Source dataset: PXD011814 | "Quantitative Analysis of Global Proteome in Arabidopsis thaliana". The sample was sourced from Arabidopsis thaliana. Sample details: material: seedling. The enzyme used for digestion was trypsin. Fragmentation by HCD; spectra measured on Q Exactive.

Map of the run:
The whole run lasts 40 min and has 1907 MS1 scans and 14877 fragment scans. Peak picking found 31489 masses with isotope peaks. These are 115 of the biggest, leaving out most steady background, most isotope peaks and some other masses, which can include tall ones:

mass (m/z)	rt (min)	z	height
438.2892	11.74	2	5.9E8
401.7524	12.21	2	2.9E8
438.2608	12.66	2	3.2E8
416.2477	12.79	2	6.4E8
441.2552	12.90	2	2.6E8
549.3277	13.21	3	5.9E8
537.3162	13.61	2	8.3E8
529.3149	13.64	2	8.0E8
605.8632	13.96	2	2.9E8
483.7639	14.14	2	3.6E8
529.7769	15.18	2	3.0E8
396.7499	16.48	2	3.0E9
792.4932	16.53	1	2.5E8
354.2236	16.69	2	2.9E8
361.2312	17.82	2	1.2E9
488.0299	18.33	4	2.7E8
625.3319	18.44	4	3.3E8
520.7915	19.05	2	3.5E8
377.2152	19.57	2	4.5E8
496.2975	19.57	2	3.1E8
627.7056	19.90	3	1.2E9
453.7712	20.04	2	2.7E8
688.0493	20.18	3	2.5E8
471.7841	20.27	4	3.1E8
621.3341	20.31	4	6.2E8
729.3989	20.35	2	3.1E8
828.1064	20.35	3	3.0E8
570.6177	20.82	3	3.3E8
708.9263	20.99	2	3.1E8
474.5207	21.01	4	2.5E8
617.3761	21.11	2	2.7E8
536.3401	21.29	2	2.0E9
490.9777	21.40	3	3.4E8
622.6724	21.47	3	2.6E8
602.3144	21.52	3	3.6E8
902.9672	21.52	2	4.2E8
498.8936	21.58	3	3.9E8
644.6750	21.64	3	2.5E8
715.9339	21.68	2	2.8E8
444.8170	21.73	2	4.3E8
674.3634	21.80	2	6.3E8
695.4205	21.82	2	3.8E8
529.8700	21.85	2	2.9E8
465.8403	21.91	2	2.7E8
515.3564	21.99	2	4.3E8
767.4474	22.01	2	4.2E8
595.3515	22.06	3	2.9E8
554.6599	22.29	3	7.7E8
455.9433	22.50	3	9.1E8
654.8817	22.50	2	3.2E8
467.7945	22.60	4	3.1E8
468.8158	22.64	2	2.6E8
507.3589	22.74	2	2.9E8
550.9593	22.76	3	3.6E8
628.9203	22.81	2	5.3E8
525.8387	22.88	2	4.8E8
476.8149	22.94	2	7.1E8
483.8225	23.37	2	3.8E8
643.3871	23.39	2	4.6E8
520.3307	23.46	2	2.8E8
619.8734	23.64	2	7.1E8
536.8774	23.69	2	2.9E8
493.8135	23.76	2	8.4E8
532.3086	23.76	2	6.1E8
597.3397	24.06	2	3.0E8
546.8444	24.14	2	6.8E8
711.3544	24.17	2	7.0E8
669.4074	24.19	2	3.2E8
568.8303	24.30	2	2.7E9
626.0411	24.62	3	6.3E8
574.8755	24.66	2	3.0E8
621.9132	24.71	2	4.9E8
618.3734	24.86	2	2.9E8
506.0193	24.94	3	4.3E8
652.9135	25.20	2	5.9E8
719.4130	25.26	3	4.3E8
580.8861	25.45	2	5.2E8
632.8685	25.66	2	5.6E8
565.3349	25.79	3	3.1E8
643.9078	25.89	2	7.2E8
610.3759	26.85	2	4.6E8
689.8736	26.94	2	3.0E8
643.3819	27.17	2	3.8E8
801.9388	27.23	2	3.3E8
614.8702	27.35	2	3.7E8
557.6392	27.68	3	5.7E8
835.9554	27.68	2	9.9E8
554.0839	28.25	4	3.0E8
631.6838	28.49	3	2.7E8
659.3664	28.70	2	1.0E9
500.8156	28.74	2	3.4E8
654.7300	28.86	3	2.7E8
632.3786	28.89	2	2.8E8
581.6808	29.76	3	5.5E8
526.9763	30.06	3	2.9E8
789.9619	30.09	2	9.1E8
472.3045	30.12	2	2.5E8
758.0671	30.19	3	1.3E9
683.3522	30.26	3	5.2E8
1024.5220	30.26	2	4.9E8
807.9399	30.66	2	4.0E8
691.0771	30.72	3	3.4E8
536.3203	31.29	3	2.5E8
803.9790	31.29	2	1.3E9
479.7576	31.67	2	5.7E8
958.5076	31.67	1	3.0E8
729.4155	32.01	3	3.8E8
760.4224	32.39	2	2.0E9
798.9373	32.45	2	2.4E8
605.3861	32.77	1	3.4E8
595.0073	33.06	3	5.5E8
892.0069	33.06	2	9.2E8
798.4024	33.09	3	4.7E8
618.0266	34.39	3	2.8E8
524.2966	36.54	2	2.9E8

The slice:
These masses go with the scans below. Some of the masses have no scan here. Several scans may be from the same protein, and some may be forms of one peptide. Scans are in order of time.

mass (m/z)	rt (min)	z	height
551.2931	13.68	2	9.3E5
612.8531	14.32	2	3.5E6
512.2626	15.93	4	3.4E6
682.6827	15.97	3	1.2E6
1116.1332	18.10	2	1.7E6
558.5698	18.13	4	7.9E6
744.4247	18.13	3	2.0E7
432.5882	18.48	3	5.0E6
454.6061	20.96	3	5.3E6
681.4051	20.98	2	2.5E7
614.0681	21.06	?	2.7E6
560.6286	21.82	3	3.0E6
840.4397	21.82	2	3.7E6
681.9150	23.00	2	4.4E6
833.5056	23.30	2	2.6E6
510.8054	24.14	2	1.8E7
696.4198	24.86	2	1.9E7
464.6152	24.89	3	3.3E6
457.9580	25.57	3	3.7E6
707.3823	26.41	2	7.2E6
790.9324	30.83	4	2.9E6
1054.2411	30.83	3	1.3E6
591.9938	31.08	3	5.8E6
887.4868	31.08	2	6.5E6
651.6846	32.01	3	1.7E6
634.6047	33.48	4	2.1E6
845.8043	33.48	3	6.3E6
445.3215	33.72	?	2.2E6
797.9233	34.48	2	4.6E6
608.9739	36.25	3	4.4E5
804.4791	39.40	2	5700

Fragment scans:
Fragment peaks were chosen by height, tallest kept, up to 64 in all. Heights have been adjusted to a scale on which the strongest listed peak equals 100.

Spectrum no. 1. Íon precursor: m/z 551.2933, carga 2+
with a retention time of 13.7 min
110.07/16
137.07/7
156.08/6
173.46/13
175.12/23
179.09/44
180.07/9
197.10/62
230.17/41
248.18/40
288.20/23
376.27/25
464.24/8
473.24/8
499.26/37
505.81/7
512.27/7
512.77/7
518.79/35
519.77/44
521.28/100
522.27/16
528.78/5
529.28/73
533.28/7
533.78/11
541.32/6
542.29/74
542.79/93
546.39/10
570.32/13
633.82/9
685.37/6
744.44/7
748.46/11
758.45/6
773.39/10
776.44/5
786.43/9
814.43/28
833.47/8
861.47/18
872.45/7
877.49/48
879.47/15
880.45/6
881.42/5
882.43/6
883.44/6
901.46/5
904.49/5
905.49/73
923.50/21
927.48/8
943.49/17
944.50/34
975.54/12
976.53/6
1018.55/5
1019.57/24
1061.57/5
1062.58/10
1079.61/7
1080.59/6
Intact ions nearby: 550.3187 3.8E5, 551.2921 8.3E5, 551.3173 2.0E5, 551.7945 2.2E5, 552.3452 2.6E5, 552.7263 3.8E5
Annotation: no assignments
Sequence: none found

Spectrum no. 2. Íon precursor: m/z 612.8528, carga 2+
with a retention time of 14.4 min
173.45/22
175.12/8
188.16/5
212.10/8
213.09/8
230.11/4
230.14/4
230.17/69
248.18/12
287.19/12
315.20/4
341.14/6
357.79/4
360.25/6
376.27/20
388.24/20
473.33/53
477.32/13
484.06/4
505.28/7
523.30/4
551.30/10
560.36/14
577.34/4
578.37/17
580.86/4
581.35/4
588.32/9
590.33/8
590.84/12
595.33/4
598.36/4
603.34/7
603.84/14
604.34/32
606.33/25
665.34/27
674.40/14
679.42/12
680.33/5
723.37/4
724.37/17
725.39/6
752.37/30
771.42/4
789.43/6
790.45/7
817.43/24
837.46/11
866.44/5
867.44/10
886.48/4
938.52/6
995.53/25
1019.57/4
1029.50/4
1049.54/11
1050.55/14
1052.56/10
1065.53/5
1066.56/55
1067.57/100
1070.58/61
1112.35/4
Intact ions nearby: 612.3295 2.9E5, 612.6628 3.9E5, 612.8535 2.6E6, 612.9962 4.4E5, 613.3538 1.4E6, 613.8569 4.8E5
Annotation: 376.27 -> y1 +K[+229.1629], 473.33 -> y2 +P, 560.36 -> y3 +S, 674.40 -> y4 +N, 837.46 -> y5 +Y, 287.19 -> b1 +[+229.1629]-G, 388.24 -> b2 +T, 551.30 -> b3 +Y, 665.34 -> b4 +N, 752.37 -> b5 +S, 360.25 -> a2, 523.30 -> a3, 603.84 -> precursor-18^2+, 604.34 -> precursor-17^2+, 230.17 -> tag ion
Sequence: [+229.1629]-GTYNSPK[+229.1629]
Probability correct: 99%
Protein: Mitochondrial import inner membrane translocase subunit TIM17-2 (TIM17-2, Q9SP35)

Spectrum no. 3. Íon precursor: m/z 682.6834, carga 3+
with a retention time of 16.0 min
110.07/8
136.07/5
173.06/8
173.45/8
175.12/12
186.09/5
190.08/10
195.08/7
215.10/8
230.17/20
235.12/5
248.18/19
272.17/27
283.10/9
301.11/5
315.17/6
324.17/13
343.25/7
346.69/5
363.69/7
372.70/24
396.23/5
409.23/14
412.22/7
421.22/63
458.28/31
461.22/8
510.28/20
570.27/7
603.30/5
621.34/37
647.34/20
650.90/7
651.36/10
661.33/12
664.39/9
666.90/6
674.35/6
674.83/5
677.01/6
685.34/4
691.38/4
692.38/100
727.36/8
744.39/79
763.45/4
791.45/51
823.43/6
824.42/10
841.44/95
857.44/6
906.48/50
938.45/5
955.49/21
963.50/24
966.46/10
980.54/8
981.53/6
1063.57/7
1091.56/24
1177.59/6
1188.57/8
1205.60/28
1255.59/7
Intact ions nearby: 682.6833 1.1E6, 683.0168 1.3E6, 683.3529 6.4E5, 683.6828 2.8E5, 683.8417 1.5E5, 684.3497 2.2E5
Annotation: 175.12 -> y1 +R, 272.17 -> y2 +P, 409.23 -> y3 +H, 510.28 -> y4 +T, 647.34 -> y5 +H, 324.17 -> y5^2+, 744.39 -> y6 +P, 372.70 -> y6^2+, 841.44 -> y7 +P, 421.22 -> y7^2+, 955.49 -> y8 +N, 1255.59 -> y11 +DGQ, 343.25 -> b1 +[+229.1629]-I, 458.28 -> b2 +D, 621.34 -> b3 +Y, 692.38 -> b4 +A, 791.45 -> b5 +V, 906.48 -> b6 +D, 963.50 -> b7 +G, 1091.56 -> b8 +Q, 1205.60 -> b9 +N, 315.17 -> y5-18^2+, 727.36 -> y6-17, 363.69 -> y6-18^2+, 823.43 -> y7-18, 824.42 -> y7-17, 412.22 -> y7-18^2+, 938.45 -> y8-17, 1188.57 -> b9-17, 763.45 -> a5, 1063.57 -> a8, 677.01 -> precursor-17^3+, 173.06 -> internal DG, 186.09 -> internal GQ, 215.10 -> internal VD, 235.12 -> internal PH, 301.11 -> internal DGQ, 110.07 -> imm. H, 136.07 -> imm. Y, 230.17 -> tag ion
Sequence: [+229.1629]-IDYAVDGQNPPHTHPR
Probability correct: 99%
Protein: Germin-like protein subfamily 1 member 10 (At5g38930, Q9FMA9)

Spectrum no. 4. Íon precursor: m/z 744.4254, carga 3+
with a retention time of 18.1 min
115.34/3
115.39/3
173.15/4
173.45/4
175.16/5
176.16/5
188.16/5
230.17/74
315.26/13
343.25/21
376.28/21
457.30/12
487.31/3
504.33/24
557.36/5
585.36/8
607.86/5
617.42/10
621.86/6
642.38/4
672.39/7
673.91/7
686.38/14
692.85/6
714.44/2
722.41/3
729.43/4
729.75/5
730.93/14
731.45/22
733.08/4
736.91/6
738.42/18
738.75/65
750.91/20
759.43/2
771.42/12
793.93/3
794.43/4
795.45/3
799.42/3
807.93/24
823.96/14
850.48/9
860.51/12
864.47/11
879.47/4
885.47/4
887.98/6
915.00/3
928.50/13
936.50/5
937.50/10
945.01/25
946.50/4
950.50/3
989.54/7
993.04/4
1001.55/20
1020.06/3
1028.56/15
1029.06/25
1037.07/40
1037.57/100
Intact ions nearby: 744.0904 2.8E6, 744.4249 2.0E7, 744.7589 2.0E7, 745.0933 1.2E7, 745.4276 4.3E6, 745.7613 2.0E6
Annotation: 376.28 -> y1 +K[+229.1629], 504.33 -> y2 +Q, 617.42 -> y3 +I, 860.51 -> y5 +EN, 989.54 -> y6 +E, 673.91 -> y7^2+ +K[+229.1629], 730.93 -> y8^2+ +N, 795.45 -> y9^2+ +E, 823.96 -> y10^2+ +G, 887.98 -> y11^2+ +Q, 945.01 -> y12^2+ +N, 343.25 -> b1 +[+229.1629]-L, 457.30 -> b2 +N, 585.36 -> b3 +Q, 642.38 -> b4 +G, 771.42 -> b5 +E, 885.47 -> b6 +N, 621.86 -> b7^2+ +K[+229.1629], 686.38 -> b8^2+ +E, 750.91 -> b9^2+ +E, 807.93 -> b10^2+ +N, 864.47 -> b11^2+ +I, 928.50 -> b12^2+ +Q, 487.31 -> y2-17, 722.41 -> y8-17^2+, 879.47 -> y11-17^2+, 936.50 -> y12-17^2+, 799.42 -> b10-17^2+, 315.26 -> a1, 557.36 -> a3, 738.42 -> precursor-18^3+, 738.75 -> precursor-17^3+, 230.17 -> tag ion
Sequence: [+229.1629]-LNQGENK[+229.1629]EENIQK[+229.1629]
Probability correct: 99%
Protein: hypothetical protein (At4g39150, A0A384LIF6)

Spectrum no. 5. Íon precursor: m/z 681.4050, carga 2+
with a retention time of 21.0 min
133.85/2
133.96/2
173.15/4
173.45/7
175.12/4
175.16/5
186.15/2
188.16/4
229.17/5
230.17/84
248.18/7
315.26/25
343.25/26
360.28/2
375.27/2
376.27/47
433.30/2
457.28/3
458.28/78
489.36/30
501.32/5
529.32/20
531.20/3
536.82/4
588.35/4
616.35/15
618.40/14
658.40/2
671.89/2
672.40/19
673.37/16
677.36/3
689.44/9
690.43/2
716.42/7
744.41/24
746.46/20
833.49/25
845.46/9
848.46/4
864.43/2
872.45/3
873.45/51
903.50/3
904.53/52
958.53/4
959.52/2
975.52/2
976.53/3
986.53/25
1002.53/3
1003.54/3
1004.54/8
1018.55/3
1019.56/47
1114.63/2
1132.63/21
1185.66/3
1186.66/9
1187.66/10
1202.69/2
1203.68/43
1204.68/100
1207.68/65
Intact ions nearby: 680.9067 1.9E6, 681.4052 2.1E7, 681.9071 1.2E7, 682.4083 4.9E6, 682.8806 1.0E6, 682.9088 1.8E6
Annotation: 376.27 -> y1 +K[+229.1629], 489.36 -> y2 +I, 618.40 -> y3 +E, 689.44 -> y4 +A, 746.46 -> y5 +G, 833.49 -> y6 +S, 904.53 -> y7 +A, 1019.56 -> y8 +D, 343.25 -> b1 +[+229.1629]-I, 458.28 -> b2 +D, 529.32 -> b3 +A, 616.35 -> b4 +S, 673.37 -> b5 +G, 744.41 -> b6 +A, 873.45 -> b7 +E, 986.53 -> b8 +I, 1002.53 -> y8-17, 315.26 -> a1, 501.32 -> a3, 588.35 -> a4, 845.46 -> a7, 958.53 -> a8, 672.40 -> precursor-18^2+, 230.17 -> tag ion, 1003.54 -> y8-17 M+1
Sequence: [+229.1629]-IDASGAEIK[+229.1629]
Probability correct: 99%
Protein: hypothetical protein (At4g39150, A0A384LIF6)

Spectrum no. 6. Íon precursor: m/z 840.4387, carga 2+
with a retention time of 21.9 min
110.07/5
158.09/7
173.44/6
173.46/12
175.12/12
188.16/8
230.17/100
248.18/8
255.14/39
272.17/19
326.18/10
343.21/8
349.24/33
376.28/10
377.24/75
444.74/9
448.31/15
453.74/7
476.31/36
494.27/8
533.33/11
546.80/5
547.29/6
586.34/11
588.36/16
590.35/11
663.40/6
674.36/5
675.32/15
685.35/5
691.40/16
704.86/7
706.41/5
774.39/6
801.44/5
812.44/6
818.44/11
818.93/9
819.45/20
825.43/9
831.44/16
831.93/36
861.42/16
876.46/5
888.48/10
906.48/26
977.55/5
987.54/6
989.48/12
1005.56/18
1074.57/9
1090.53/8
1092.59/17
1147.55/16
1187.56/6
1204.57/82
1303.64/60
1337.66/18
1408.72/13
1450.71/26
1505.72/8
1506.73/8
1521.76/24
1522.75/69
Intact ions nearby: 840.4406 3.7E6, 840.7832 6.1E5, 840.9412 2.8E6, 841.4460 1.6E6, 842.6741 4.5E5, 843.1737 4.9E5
Annotation: 175.12 -> y1 +R, 272.17 -> y2 +P, 343.21 -> y3 +A, 675.32 -> y6 +SMN, 774.39 -> y7 +V, 861.42 -> y8 +S, 989.48 -> y9 +Q, 1090.53 -> y10 +T, 1147.55 -> y11 +G, 1204.57 -> y12 +G, 1303.64 -> y13 +V, 377.24 -> b1 +[+229.1629]-F, 476.31 -> b2 +V, 533.33 -> b3 +G, 590.35 -> b4 +G, 691.40 -> b5 +T, 819.45 -> b6 +Q, 906.48 -> b7 +S, 1005.56 -> b8 +V, 1092.59 -> b9 +S, 1337.66 -> b11 +MN, 158.09 -> y1-17, 255.14 -> y2-17, 326.18 -> y3-17, 801.44 -> b6-18, 888.48 -> b7-18, 987.54 -> b8-18, 1074.57 -> b9-18, 349.24 -> a1, 448.31 -> a2, 663.40 -> a5, 977.55 -> a8, 831.44 -> precursor-18^2+, 831.93 -> precursor-17^2+, 230.17 -> tag ion
Sequence: [+229.1629]-FVGGTQSVSMNAPR
Probability correct: 99%
Protein: Mitochondrial import inner membrane translocase subunit TIM17-2 (TIM17-2, Q9SP35)

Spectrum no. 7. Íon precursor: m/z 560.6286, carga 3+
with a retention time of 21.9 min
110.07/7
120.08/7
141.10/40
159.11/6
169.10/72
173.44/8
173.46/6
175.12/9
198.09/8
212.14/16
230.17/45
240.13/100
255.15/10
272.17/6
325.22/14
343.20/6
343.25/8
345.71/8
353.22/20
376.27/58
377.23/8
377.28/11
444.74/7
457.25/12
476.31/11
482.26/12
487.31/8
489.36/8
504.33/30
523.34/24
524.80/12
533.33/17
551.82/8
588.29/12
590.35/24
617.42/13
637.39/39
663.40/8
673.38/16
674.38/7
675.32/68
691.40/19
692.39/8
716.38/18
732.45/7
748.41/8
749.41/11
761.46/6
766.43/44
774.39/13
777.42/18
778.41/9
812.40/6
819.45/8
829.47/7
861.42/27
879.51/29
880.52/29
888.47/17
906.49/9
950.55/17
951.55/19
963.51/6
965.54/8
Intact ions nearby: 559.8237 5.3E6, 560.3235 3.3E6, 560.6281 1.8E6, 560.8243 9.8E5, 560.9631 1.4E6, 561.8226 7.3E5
The same neutral mass as scan 6, in a different charge state and at about the same time. Shared peaks include that scan's b6, b7, y1, y2, y3, y6, y7 and y8.
Annotation: 175.12 -> y1 +R, 272.17 -> y2 +P, 343.20 -> y3 +A, 457.25 -> y4 +N, 588.29 -> y5 +M, 675.32 -> y6 +S, 774.39 -> y7 +V, 861.42 -> y8 +S, 476.31 -> b2 +[+229.1629]-FV, 533.33 -> b3 +G, 590.35 -> b4 +G, 691.40 -> b5 +T, 819.45 -> b6 +Q, 906.49 -> b7 +S, 255.15 -> y2-17, 673.38 -> b5-18, 888.47 -> b7-18, 663.40 -> a5, 120.08 -> imm. F, 230.17 -> tag ion
Sequence: [+229.1629]-FVGGTQSVSMNAPR
Probability correct: 99%
Protein: Mitochondrial import inner membrane translocase subunit TIM17-2 (TIM17-2, Q9SP35)

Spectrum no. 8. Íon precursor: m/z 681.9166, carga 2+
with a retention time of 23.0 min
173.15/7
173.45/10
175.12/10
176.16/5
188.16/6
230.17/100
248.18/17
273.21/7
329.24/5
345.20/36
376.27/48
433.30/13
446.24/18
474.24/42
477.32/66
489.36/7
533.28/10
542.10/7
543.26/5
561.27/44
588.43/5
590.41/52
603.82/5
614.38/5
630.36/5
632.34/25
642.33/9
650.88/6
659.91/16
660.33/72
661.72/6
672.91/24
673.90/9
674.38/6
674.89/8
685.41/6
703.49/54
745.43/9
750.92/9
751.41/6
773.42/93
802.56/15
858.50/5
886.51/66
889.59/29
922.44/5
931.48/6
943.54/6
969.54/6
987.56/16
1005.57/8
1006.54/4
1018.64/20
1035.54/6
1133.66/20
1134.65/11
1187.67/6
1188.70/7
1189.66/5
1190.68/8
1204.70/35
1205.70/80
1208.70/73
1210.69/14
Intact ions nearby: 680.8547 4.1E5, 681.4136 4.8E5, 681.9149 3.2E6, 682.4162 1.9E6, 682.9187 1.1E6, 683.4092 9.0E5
Annotation: 376.27 -> y1 +K[+229.1629], 477.32 -> y2 +T, 590.41 -> y3 +I, 703.49 -> y4 +L, 802.56 -> y5 +V, 889.59 -> y6 +S, 1018.64 -> y7 +E, 345.20 -> b1 +[+229.1629]-D, 474.24 -> b2 +E, 561.27 -> b3 +S, 660.33 -> b4 +V, 773.42 -> b5 +L, 886.51 -> b6 +I, 987.56 -> b7 +T, 543.26 -> b3-18, 642.33 -> b4-18, 969.54 -> b7-18, 446.24 -> a2, 533.28 -> a3, 632.34 -> a4, 745.43 -> a5, 672.91 -> precursor-18^2+, 230.17 -> tag ion
Sequence: [+229.1629]-DESVLITK[+229.1629]
Probability correct: 99%
Protein: peptidylprolyl isomerase (AN1_LOCUS9475, A0A654EXL8)

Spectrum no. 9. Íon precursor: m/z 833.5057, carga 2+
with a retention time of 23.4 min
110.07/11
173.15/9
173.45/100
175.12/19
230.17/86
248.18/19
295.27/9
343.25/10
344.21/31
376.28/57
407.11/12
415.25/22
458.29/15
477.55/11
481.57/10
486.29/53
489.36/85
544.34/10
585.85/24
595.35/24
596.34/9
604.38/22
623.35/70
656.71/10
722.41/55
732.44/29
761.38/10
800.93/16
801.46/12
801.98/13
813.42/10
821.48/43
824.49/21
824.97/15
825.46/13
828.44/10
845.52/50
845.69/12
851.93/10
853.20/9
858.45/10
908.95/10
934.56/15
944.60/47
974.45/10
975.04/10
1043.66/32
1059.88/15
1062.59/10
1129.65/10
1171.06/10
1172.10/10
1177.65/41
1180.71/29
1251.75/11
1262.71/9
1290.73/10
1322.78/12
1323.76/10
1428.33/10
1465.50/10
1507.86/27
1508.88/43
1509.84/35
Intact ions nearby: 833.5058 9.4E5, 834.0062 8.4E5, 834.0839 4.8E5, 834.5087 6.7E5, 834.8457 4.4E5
Annotation: 376.28 -> y1 +K[+229.1629], 489.36 -> y2 +L, 604.38 -> y3 +D, 732.44 -> y4 +Q, 845.52 -> y5 +L, 944.60 -> y6 +V, 1043.66 -> y7 +V, 1180.71 -> y8 +H, 1251.75 -> y9 +A, 1322.78 -> y10 +A, 344.21 -> b1 +[+229.1629]-N, 415.25 -> b2 +A, 486.29 -> b3 +A, 623.35 -> b4 +H, 722.41 -> b5 +V, 821.48 -> b6 +V, 934.56 -> b7 +L, 1177.65 -> b9 +QD, 1290.73 -> b10 +L, 458.29 -> a3, 595.35 -> a4, 824.49 -> precursor-18^2+, 824.97 -> precursor-17^2+, 110.07 -> imm. H, 230.17 -> tag ion
Sequence: [+229.1629]-NAAHVVLQDLK[+229.1629]
Probability correct: 99%
Protein: Pyridine nucleotide-disulfide oxidoreductase domain-containing protein 2 (At5g49555, A0A178UB47)

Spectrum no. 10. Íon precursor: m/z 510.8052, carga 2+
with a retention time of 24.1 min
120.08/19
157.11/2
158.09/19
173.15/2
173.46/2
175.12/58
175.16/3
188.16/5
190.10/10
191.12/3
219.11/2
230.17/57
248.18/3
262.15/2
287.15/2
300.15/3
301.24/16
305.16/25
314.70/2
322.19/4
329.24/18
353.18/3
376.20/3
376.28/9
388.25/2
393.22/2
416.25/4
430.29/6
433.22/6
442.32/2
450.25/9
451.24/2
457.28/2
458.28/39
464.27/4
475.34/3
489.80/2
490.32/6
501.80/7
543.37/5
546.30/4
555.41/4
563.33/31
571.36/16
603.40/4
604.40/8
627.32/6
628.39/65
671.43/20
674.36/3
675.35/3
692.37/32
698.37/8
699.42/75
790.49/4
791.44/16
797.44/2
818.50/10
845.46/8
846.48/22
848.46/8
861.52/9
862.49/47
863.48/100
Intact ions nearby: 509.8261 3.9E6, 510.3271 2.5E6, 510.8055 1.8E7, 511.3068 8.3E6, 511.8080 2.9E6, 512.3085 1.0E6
Annotation: 175.12 -> y1 +R, 322.19 -> y2 +F, 393.22 -> y3 +A, 450.25 -> y4 +G, 563.33 -> y5 +I, 692.37 -> y6 +E, 329.24 -> b1 +[+229.1629]-V, 458.28 -> b2 +E, 571.36 -> b3 +I, 628.39 -> b4 +G, 699.42 -> b5 +A, 157.11 -> y1-18, 158.09 -> y1-17, 305.16 -> y2-17, 376.20 -> y3-17, 433.22 -> y4-17, 546.30 -> y5-17, 674.36 -> y6-18, 675.35 -> y6-17, 301.24 -> a1, 430.29 -> a2, 543.37 -> a3, 671.43 -> a5, 501.80 -> precursor-18^2+, 191.12 -> internal AF-28, 219.11 -> internal AF, 300.15 -> internal EIG, 120.08 -> imm. F, 230.17 -> tag ion
Sequence: [+229.1629]-VEIGAFR
Probability correct: 99%
Protein: COP9 signalosome complex subunit 5a (CSN5A, Q8LAZ7) (or a close relative)

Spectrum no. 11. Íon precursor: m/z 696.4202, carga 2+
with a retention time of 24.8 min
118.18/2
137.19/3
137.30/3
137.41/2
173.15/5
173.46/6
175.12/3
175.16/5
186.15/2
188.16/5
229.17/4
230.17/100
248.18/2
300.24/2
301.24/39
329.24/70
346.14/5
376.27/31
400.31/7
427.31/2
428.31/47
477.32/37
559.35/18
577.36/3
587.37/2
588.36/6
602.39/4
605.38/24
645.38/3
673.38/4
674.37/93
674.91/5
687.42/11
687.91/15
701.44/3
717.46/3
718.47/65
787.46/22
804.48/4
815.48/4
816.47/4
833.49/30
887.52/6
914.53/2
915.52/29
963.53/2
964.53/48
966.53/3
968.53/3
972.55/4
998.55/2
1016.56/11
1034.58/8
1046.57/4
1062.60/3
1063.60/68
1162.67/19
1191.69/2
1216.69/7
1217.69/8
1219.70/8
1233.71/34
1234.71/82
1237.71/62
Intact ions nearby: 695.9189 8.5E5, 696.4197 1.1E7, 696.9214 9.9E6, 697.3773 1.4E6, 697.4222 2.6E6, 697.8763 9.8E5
Annotation: 376.27 -> y1 +K[+229.1629], 477.32 -> y2 +T, 605.38 -> y3 +Q, 718.47 -> y4 +L, 833.49 -> y5 +D, 964.53 -> y6 +M, 1063.60 -> y7 +V, 329.24 -> b1 +[+229.1629]-V, 428.31 -> b2 +V, 559.35 -> b3 +M, 674.37 -> b4 +D, 787.46 -> b5 +L, 915.52 -> b6 +Q, 1016.56 -> b7 +T, 587.37 -> y3-18, 701.44 -> y4-17, 815.48 -> y5-18, 1046.57 -> y7-17, 998.55 -> b7-18, 301.24 -> a1, 400.31 -> a2, 887.52 -> a6, 687.42 -> precursor-18^2+, 687.91 -> precursor-17^2+, 346.14 -> internal VMD, 230.17 -> tag ion
Sequence: [+229.1629]-VVMDLQTK[+229.1629]
Probability correct: 99%
Protein: Germin-like protein subfamily 1 member 10 (At5g38930, Q9FMA9) (or a close relative)

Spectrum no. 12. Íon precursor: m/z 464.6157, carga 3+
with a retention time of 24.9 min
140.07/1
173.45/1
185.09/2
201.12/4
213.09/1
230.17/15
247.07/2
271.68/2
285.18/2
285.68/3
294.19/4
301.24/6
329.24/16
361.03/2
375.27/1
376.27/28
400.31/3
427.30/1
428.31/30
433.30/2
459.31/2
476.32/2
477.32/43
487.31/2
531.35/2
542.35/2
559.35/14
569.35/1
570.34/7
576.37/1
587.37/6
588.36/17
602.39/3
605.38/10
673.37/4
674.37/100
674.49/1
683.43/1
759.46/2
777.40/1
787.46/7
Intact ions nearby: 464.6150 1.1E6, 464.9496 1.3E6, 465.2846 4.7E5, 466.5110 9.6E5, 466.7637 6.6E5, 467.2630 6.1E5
The same neutral mass as scan 11, in a different charge state and at about the same time. The peaks in common include that scan's b1, b2, b3, b4, b5, y1, y2 and y3.
Annotation: 376.27 -> y1 +K[+229.1629], 477.32 -> y2 +T, 605.38 -> y3 +Q, 329.24 -> b1 +[+229.1629]-V, 428.31 -> b2 +V, 559.35 -> b3 +M, 674.37 -> b4 +D, 787.46 -> b5 +L, 459.31 -> y2-18, 587.37 -> y3-18, 588.36 -> y3-17, 294.19 -> y3-18^2+, 301.24 -> a1, 400.31 -> a2, 531.35 -> a3, 759.46 -> a5, 247.07 -> internal MD, 230.17 -> tag ion
Sequence: [+229.1629]-VVMDLQTK[+229.1629]
Probability correct: 99%
Protein: Germin-like protein subfamily 1 member 10 (At5g38930, Q9FMA9) (or a close relative)

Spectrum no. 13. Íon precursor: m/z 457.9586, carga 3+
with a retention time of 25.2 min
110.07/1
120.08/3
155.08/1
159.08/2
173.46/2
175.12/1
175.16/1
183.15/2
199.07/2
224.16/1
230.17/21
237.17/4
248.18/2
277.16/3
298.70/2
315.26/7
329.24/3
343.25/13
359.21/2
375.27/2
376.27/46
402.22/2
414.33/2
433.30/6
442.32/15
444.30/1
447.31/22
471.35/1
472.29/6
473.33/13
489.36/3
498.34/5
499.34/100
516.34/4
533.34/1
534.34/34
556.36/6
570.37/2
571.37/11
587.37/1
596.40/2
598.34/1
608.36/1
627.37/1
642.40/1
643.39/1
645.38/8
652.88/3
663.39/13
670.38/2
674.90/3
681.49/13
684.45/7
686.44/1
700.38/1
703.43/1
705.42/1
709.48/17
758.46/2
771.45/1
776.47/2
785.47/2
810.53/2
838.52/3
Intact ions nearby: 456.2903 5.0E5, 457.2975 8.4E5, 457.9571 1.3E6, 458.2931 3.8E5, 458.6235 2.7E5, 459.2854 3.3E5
Annotation: 376.27 -> y1 +K[+229.1629], 447.31 -> y2 +A, 224.16 -> y2^2+, 534.34 -> y3 +S, 663.39 -> y4 +E, 776.47 -> y5 +L, 343.25 -> b1 +[+229.1629]-L, 442.32 -> b2 +V, 499.34 -> b3 +G, 596.40 -> b4 +P, 709.48 -> b5 +L, 838.52 -> b6 +E, 516.34 -> y3-18, 645.38 -> y4-18, 758.46 -> y5-18, 315.26 -> a1, 414.33 -> a2, 471.35 -> a3, 681.49 -> a5, 810.53 -> a6, 155.08 -> internal GP, 159.08 -> internal SA, 230.17 -> tag ion
Sequence: [+229.1629]-LVGPLESAK[+229.1629]
Probability correct: 99%
Protein: GDSL esterase/lipase At5g45950 (At5g45950, Q9FJ41)

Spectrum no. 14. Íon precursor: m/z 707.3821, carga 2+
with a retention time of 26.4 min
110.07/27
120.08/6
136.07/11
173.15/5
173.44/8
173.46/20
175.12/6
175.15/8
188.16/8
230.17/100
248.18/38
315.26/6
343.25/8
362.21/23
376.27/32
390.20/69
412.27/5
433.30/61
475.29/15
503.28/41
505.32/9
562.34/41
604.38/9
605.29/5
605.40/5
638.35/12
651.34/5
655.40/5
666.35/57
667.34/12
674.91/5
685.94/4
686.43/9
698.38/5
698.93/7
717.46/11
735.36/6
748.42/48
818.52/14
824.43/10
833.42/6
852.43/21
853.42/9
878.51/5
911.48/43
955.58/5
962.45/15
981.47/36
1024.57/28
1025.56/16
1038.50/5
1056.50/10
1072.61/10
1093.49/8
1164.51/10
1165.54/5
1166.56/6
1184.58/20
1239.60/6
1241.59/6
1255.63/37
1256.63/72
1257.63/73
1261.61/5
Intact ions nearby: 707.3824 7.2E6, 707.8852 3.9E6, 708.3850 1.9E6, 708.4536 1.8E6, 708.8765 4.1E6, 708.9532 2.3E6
Annotation: 376.27 -> y1 +K[+229.1629], 433.30 -> y2 +G, 562.34 -> y3 +E, 748.42 -> y4 +W, 911.48 -> y5 +Y, 1024.57 -> y6 +L, 390.20 -> b1 +[+229.1629]-C[+57.0215], 503.28 -> b2 +L, 666.35 -> b3 +Y, 852.43 -> b4 +W, 981.47 -> b5 +E, 362.21 -> a1, 475.29 -> a2, 638.35 -> a3, 698.38 -> precursor-18^2+, 136.07 -> imm. Y, 230.17 -> tag ion
Sequence: [+229.1629]-C[+57.0215]LYWEGK[+229.1629]
Probability correct: 99%
Protein: Delta(24)-sterol reductase (DIM, Q39085)

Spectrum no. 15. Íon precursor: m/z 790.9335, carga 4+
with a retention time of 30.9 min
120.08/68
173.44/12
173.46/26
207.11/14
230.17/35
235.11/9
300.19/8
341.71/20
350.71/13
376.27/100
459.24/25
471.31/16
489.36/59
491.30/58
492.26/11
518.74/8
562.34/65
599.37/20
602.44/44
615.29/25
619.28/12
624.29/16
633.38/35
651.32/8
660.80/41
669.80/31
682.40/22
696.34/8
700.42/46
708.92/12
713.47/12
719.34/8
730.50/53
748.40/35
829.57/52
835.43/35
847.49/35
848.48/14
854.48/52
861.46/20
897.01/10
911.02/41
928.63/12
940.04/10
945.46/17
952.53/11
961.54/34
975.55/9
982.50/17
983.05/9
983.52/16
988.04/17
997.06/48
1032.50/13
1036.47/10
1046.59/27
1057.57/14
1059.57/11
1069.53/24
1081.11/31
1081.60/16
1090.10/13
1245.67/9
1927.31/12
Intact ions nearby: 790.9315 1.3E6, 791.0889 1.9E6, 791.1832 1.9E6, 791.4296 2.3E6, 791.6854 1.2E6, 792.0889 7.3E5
Annotation: 376.27 -> y1 +K[+229.1629], 491.30 -> y2 +D, 562.34 -> y3 +A, 633.38 -> y4 +A, 748.40 -> y5 +D, 835.43 -> y6 +S, 982.50 -> y7 +F, 1069.53 -> y8 +S, 471.31 -> b3 +[+229.1629]-GAI, 599.37 -> b4 +Q, 700.42 -> b5 +T, 847.49 -> b6 +F, 1059.57 -> b8 +PD, 708.92 -> b9^2+ +K[+229.1629], 854.48 -> b11^2+ +YQ, 911.02 -> b12^2+ +I, 961.54 -> b13^2+ +T, 997.06 -> b14^2+ +A, 1046.59 -> b15^2+ +V, 1090.10 -> b16^2+ +S, 682.40 -> b5-18, 952.53 -> b13-18^2+, 988.04 -> b14-18^2+, 1081.11 -> b16-18^2+, 1081.60 -> b16-17^2+, 207.11 -> internal SF-28, 235.11 -> internal SF, 861.46 -> internal PDK[+229.1629]YQ, 120.08 -> imm. F, 230.17 -> tag ion
Sequence: [+229.1629]-GAIQTFPDK[+229.1629]YQITAVSFSDAADK[+229.1629]
Probability correct: 99%
Protein: At2g43770 (At2g43770, O22826)

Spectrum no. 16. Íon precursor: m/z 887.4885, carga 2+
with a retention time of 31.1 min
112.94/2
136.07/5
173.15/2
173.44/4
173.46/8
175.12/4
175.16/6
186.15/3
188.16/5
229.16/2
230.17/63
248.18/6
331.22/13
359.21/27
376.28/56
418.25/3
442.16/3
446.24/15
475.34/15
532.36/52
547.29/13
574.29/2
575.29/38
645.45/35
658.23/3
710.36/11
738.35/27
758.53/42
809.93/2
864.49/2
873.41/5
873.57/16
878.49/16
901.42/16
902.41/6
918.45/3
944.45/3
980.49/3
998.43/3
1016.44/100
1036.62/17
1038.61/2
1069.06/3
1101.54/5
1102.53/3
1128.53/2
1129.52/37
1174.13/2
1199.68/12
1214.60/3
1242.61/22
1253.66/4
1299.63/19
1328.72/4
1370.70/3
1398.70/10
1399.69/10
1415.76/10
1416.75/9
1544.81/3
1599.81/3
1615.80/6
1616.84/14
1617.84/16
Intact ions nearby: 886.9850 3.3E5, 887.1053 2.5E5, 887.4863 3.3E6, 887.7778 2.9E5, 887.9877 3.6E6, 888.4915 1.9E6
Annotation: 376.28 -> y1 +K[+229.1629], 475.34 -> y2 +V, 532.36 -> y3 +G, 645.45 -> y4 +L, 758.53 -> y5 +I, 1036.62 -> y7 +YD, 1199.68 -> y8 +Y, 1328.72 -> y9 +E, 1415.76 -> y10 +S, 359.21 -> b1 +[+229.1629]-E, 446.24 -> b2 +S, 575.29 -> b3 +E, 738.35 -> b4 +Y, 901.42 -> b5 +Y, 1016.44 -> b6 +D, 1129.52 -> b7 +I, 1242.61 -> b8 +L, 1299.63 -> b9 +G, 1398.70 -> b10 +V, 998.43 -> b6-18, 331.22 -> a1, 418.25 -> a2, 547.29 -> a3, 710.36 -> a4, 1101.54 -> a7, 1370.70 -> a10, 878.49 -> precursor-18^2+, 442.16 -> internal YYD, 136.07 -> imm. Y, 230.17 -> tag ion, 1399.69 -> b10 M+1
Sequence: [+229.1629]-ESEYYDILGVK[+229.1629]
Probability correct: 99%
Protein: hypothetical protein (At4g39150, A0A384LIF6)

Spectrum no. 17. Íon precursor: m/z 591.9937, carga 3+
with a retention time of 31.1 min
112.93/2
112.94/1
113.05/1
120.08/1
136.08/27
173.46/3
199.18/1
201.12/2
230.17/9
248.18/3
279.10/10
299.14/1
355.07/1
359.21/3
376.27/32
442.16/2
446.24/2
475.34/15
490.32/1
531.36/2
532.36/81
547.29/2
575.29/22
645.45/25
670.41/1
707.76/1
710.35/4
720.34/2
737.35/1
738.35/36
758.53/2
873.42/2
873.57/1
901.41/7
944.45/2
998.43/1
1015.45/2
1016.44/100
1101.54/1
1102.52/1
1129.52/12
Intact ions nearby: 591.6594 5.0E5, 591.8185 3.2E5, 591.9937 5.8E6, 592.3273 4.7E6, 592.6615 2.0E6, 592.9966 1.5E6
Same neutral mass as scan 16, in a different charge state and at about the same time. Shared peaks include that scan's b5, b6, b7, y1, y2, y3, y4 and y5.
Annotation: 376.27 -> y1 +K[+229.1629], 475.34 -> y2 +V, 532.36 -> y3 +G, 645.45 -> y4 +L, 758.53 -> y5 +I, 359.21 -> b1 +[+229.1629]-E, 446.24 -> b2 +S, 575.29 -> b3 +E, 738.35 -> b4 +Y, 901.41 -> b5 +Y, 1016.44 -> b6 +D, 1129.52 -> b7 +I, 720.34 -> b4-18, 998.43 -> b6-18, 547.29 -> a3, 710.35 -> a4, 873.42 -> a5, 279.10 -> internal YD, 442.16 -> internal YYD, 136.08 -> imm. Y, 230.17 -> tag ion
Sequence: [+229.1629]-ESEYYDILGVK[+229.1629]
Probability correct: 99%
Protein: hypothetical protein (At4g39150, A0A384LIF6)

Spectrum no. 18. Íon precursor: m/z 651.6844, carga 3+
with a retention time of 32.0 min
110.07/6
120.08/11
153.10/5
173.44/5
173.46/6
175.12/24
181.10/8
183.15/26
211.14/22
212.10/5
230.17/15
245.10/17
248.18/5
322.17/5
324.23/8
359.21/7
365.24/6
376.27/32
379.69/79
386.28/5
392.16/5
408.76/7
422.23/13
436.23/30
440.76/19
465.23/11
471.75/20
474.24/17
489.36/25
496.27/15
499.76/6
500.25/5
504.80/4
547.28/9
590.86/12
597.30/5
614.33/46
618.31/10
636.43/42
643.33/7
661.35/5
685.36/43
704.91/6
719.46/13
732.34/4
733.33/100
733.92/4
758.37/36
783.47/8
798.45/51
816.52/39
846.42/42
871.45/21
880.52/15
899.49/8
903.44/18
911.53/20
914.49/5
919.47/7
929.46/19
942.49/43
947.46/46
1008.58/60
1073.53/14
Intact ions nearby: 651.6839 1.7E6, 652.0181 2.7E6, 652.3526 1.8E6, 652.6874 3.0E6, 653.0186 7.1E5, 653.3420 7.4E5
Annotation: 376.27 -> y1 +K[+229.1629], 489.36 -> y2 +L, 636.43 -> y3 +F, 783.47 -> y4 +M[+15.9949], 880.52 -> y5 +P, 440.76 -> y5^2+, 359.21 -> b1 +[+229.1629]-E, 496.27 -> b2 +H, 322.17 -> b3^2+ +F, 758.37 -> b4 +D, 379.69 -> b4^2+, 871.45 -> b5 +L, 436.23 -> b5^2+, 942.49 -> b6 +A, 471.75 -> b6^2+, 1073.53 -> b7 +M, 719.46 -> y4-64, 816.52 -> y5-64, 408.76 -> y5-64^2+, 914.49 -> a6, 392.16 -> internal PM[+15.9949]F, 110.07 -> imm. H, 120.08 -> imm. F, 230.17 -> tag ion
Sequence: [+229.1629]-EHFDLAMPM[+15.9949]FLK[+229.1629]
Probability correct: 99%
Protein: Expansin-A3 (EXPA3, O80932)

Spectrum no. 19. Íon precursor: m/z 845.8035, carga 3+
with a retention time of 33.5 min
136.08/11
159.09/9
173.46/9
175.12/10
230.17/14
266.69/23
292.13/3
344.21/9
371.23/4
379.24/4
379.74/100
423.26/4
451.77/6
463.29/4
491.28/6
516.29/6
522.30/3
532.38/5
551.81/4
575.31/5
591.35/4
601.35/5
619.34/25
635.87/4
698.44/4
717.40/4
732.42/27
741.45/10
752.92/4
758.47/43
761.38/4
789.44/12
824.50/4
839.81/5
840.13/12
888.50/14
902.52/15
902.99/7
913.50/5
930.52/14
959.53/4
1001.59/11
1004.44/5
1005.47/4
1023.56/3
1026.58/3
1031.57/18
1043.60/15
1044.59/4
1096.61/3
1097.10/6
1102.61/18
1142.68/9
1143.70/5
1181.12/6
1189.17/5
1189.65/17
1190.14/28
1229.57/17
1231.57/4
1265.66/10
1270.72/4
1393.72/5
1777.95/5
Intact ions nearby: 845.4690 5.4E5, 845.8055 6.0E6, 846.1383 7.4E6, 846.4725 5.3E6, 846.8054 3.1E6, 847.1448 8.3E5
Annotation: 175.12 -> y1 +R, 532.38 -> y2 +K[+229.1629], 266.69 -> y2^2+, 758.47 -> y4 +PE, 379.74 -> y4^2+, 930.52 -> y6 +GD, 1043.60 -> y7 +L, 522.30 -> y7^2+, 1142.68 -> y8 +V, 1270.72 -> y9 +Q, 635.87 -> y9^2+, 717.40 -> y10^2+ +Y, 752.92 -> y11^2+ +A, 1096.61 -> y17^2+, 344.21 -> b1 +[+229.1629]-N, 491.28 -> b2 +F, 619.34 -> b3 +Q, 732.42 -> b4 +I, 1031.57 -> b7 +LGE, 1102.61 -> b8 +A, 1265.66 -> b9 +Y, 1393.72 -> b10 +Q, 1777.95 -> b14, 741.45 -> y4-17, 371.23 -> y4-17^2+, 913.50 -> y6-17, 1026.58 -> y7-17, 463.29 -> a2, 591.35 -> a3, 839.81 -> precursor-18^3+, 840.13 -> precursor-17^3+, 292.13 -> internal YQ, 136.08 -> imm. Y, 230.17 -> tag ion
Sequence: [+229.1629]-NFQILGEAYQVLGDPEK[+229.1629]R
Probability correct: 99%
Protein: hypothetical protein (At4g39150, A0A384LIF6)

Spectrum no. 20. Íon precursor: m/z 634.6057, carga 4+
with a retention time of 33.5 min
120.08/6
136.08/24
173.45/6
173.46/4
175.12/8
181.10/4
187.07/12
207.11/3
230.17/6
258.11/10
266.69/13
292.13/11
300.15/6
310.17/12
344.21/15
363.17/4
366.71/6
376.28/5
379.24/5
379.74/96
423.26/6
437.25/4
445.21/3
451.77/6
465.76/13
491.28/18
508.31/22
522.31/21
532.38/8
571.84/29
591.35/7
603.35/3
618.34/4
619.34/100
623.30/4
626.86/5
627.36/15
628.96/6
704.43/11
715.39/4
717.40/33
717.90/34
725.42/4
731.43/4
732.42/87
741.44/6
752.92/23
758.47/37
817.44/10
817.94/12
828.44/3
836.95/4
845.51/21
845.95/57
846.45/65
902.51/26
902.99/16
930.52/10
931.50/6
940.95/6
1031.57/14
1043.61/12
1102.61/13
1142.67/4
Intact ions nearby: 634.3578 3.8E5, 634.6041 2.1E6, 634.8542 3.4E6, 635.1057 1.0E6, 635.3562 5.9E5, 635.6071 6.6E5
Same neutral mass as scan 19, at another charge and at about the same time. The peaks in common include that scan's y4, y4^2+, y6, y7, y7^2+, y8, y10^2+ and y11^2+.
Annotation: 175.12 -> y1 +R, 532.38 -> y2 +K[+229.1629], 266.69 -> y2^2+, 758.47 -> y4 +PE, 379.74 -> y4^2+, 437.25 -> y5^2+ +D, 930.52 -> y6 +G, 465.76 -> y6^2+, 1043.61 -> y7 +L, 522.31 -> y7^2+, 1142.67 -> y8 +V, 571.84 -> y8^2+, 717.40 -> y10^2+ +YQ, 752.92 -> y11^2+ +A, 817.44 -> y12^2+ +E, 845.95 -> y13^2+ +G, 344.21 -> b1 +[+229.1629]-N, 491.28 -> b2 +F, 619.34 -> b3 +Q, 732.42 -> b4 +I, 845.51 -> b5 +L, 1031.57 -> b7 +GE, 1102.61 -> b8 +A, 741.44 -> y4-17, 626.86 -> y9-18^2+, 627.36 -> y9-17^2+, 715.39 -> b4-17, 704.43 -> a4, 187.07 -> internal GE, 258.11 -> internal GEA, 292.13 -> internal YQ, 300.15 -> internal LGE, 363.17 -> internal AYQ, 120.08 -> imm. F, 136.08 -> imm. Y, 230.17 -> tag ion, 717.90 -> y10^2+ M+1, 817.94 -> y12^2+ M+1, 846.45 -> y13^2+ M+1
Sequence: [+229.1629]-NFQILGEAYQVLGDPEK[+229.1629]R
Probability correct: 99%
Protein: hypothetical protein (At4g39150, A0A384LIF6)

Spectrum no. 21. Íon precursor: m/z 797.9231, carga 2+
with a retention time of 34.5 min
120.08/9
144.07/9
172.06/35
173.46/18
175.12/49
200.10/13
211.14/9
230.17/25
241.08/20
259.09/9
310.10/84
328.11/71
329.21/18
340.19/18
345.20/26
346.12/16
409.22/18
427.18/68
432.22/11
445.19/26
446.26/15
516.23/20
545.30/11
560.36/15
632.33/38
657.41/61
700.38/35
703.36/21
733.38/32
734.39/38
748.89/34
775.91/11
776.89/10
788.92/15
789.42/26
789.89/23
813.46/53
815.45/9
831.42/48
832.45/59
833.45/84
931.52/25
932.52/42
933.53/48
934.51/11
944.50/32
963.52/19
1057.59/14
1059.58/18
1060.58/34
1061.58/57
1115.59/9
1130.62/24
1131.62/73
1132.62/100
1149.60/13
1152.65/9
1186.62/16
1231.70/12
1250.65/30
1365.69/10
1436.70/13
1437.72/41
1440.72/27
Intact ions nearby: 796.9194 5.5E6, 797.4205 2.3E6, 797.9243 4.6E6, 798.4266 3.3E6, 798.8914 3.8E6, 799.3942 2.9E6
Annotation: 175.12 -> y1 +R, 409.22 -> y3 +FS, 963.52 -> y8, 1149.60 -> y9 +W, 1250.65 -> y10 +T, 345.20 -> b1 +[+229.1629]-D, 632.33 -> b3 +TW, 703.36 -> b4 +A, 831.42 -> b5 +Q, 944.50 -> b6 +L, 1057.59 -> b7 +L, 1186.62 -> b8 +E, 788.92 -> precursor-18^2+, 789.42 -> precursor-17^2+, 120.08 -> imm. F, 230.17 -> tag ion
Sequence: [+229.1629]-DTWAQLLEFSR
Probability correct: 99%
Protein: Defective in cullin neddylation protein (At3g12760, Q9LTV9)

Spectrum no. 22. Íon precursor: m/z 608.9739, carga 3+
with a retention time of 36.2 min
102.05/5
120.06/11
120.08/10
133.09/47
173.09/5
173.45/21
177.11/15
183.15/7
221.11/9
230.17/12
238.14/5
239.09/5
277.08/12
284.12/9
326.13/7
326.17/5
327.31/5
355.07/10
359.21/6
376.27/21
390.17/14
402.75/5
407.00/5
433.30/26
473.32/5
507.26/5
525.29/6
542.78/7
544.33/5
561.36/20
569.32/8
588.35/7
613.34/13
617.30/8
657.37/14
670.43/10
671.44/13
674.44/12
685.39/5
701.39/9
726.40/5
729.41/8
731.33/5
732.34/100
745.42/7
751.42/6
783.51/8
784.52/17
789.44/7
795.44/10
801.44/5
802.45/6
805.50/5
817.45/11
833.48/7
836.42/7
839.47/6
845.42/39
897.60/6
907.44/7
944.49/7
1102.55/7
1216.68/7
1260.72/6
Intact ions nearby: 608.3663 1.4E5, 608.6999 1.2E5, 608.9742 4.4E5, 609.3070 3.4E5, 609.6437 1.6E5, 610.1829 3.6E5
Annotation: 120.06 -> y1 +T, 221.11 -> y2 +T, 359.21 -> b1 +[+229.1629]-E, 617.30 -> b4 +SNG, 732.34 -> b5 +D, 845.42 -> b6 +I, 944.49 -> b7 +V, 1102.55 -> b9 +SA, 102.05 -> y1-18, 390.17 -> internal IM[+15.9949]E, 230.17 -> tag ion
Sequence: [+229.1629]-ESNGDIVSAIM[+15.9949]ELTT
Probability correct: 99%
Protein: Nascent polypeptide-associated complex subunit alpha-like protein 4 (At4g10480, Q9SZY1)

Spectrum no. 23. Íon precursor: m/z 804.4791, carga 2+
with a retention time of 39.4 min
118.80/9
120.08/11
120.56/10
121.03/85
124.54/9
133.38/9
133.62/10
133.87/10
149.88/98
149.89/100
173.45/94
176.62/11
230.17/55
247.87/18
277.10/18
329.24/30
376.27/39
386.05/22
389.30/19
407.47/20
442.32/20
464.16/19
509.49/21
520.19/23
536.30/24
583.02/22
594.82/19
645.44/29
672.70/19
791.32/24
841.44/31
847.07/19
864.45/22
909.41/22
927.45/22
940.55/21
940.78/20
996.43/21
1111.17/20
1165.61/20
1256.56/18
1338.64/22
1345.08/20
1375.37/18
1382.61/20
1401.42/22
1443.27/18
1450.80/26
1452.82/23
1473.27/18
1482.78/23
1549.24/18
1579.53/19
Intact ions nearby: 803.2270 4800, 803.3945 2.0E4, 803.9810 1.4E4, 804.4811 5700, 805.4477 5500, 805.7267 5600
Annotation: no assignments
Sequence: no confident match

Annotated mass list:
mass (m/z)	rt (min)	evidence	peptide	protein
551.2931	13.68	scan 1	not assigned	-
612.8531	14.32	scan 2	[+229.1629]-GTYNSPK[+229.1629]	TIM17-2
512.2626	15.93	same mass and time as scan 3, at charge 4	[+229.1629]-IDYAVDGQNPPHTHPR	At5g38930
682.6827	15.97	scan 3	[+229.1629]-IDYAVDGQNPPHTHPR	At5g38930
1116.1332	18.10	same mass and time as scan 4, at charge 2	[+229.1629]-LNQGENK[+229.1629]EENIQK[+229.1629]	hypothetical protein (A0A384LIF6)
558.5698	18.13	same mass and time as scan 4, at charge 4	[+229.1629]-LNQGENK[+229.1629]EENIQK[+229.1629]	hypothetical protein (A0A384LIF6)
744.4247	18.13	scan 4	[+229.1629]-LNQGENK[+229.1629]EENIQK[+229.1629]	hypothetical protein (A0A384LIF6)
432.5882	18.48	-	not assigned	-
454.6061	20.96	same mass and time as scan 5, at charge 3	[+229.1629]-IDASGAEIK[+229.1629]	hypothetical protein (A0A384LIF6)
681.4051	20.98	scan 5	[+229.1629]-IDASGAEIK[+229.1629]	hypothetical protein (A0A384LIF6)
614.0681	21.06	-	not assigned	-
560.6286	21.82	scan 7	[+229.1629]-FVGGTQSVSMNAPR	TIM17-2
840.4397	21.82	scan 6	[+229.1629]-FVGGTQSVSMNAPR	TIM17-2
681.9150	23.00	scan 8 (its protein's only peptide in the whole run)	[+229.1629]-DESVLITK[+229.1629]	peptidylprolyl isomerase (A0A654EXL8) (rests on one peptide)
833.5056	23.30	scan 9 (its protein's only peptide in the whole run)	[+229.1629]-NAAHVVLQDLK[+229.1629]	Pyridine nucleotide-disulfide oxidoreductase domain-containing protein 2 (A0A178UB47) (rests on one peptide)
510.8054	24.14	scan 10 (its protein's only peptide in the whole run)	[+229.1629]-VEIGAFR	CSN5A (or a close relative) (rests on one peptide)
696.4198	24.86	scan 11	[+229.1629]-VVMDLQTK[+229.1629]	At5g38930 (or a close relative)
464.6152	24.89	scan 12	[+229.1629]-VVMDLQTK[+229.1629]	At5g38930 (or a close relative)
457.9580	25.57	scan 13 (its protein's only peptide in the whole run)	[+229.1629]-LVGPLESAK[+229.1629]	At5g45950 (rests on one peptide)
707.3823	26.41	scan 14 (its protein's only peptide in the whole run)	[+229.1629]-C[+57.0215]LYWEGK[+229.1629]	DIM (rests on one peptide)
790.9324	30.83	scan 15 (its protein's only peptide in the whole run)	[+229.1629]-GAIQTFPDK[+229.1629]YQITAVSFSDAADK[+229.1629]	At2g43770 (O22826) (rests on one peptide)
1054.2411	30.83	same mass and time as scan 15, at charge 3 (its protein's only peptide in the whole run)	[+229.1629]-GAIQTFPDK[+229.1629]YQITAVSFSDAADK[+229.1629]	At2g43770 (O22826) (rests on one peptide)
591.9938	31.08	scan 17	[+229.1629]-ESEYYDILGVK[+229.1629]	hypothetical protein (A0A384LIF6)
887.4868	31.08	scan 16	[+229.1629]-ESEYYDILGVK[+229.1629]	hypothetical protein (A0A384LIF6)
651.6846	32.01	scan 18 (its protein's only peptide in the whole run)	[+229.1629]-EHFDLAMPM[+15.9949]FLK[+229.1629]	EXPA3 (rests on one peptide)
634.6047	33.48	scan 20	[+229.1629]-NFQILGEAYQVLGDPEK[+229.1629]R	hypothetical protein (A0A384LIF6)
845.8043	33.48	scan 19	[+229.1629]-NFQILGEAYQVLGDPEK[+229.1629]R	hypothetical protein (A0A384LIF6)
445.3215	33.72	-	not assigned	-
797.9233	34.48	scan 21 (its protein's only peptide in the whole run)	[+229.1629]-DTWAQLLEFSR	Defective in cullin neddylation protein (Q9LTV9) (rests on one peptide)
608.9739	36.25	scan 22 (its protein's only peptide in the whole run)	[+229.1629]-ESNGDIVSAIM[+15.9949]ELTT	At4g10480 (rests on one peptide)
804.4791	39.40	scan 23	not assigned	-

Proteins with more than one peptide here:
- Scans 2, 6 and 7: 2 peptides of Mitochondrial import inner membrane translocase subunit TIM17-2 (TIM17-2, Q9SP35). These scans cover residues 38-44 and 48-61 of its 243 residues.
- Scans 3, 11 and 12: 2 peptides of Germin-like protein subfamily 1 member 10 (At5g38930, Q9FMA9). These scans cover residues 102-117 and 213-220 of its 223 residues. 1 of the peptides could also come from a close relative.
- Scans 4, 5, 16, 17, 19 and 20: 4 peptides of hypothetical protein (At4g39150, A0A384LIF6). These scans cover residues 4-23, 47-64 and 243-255 of its 345 residues.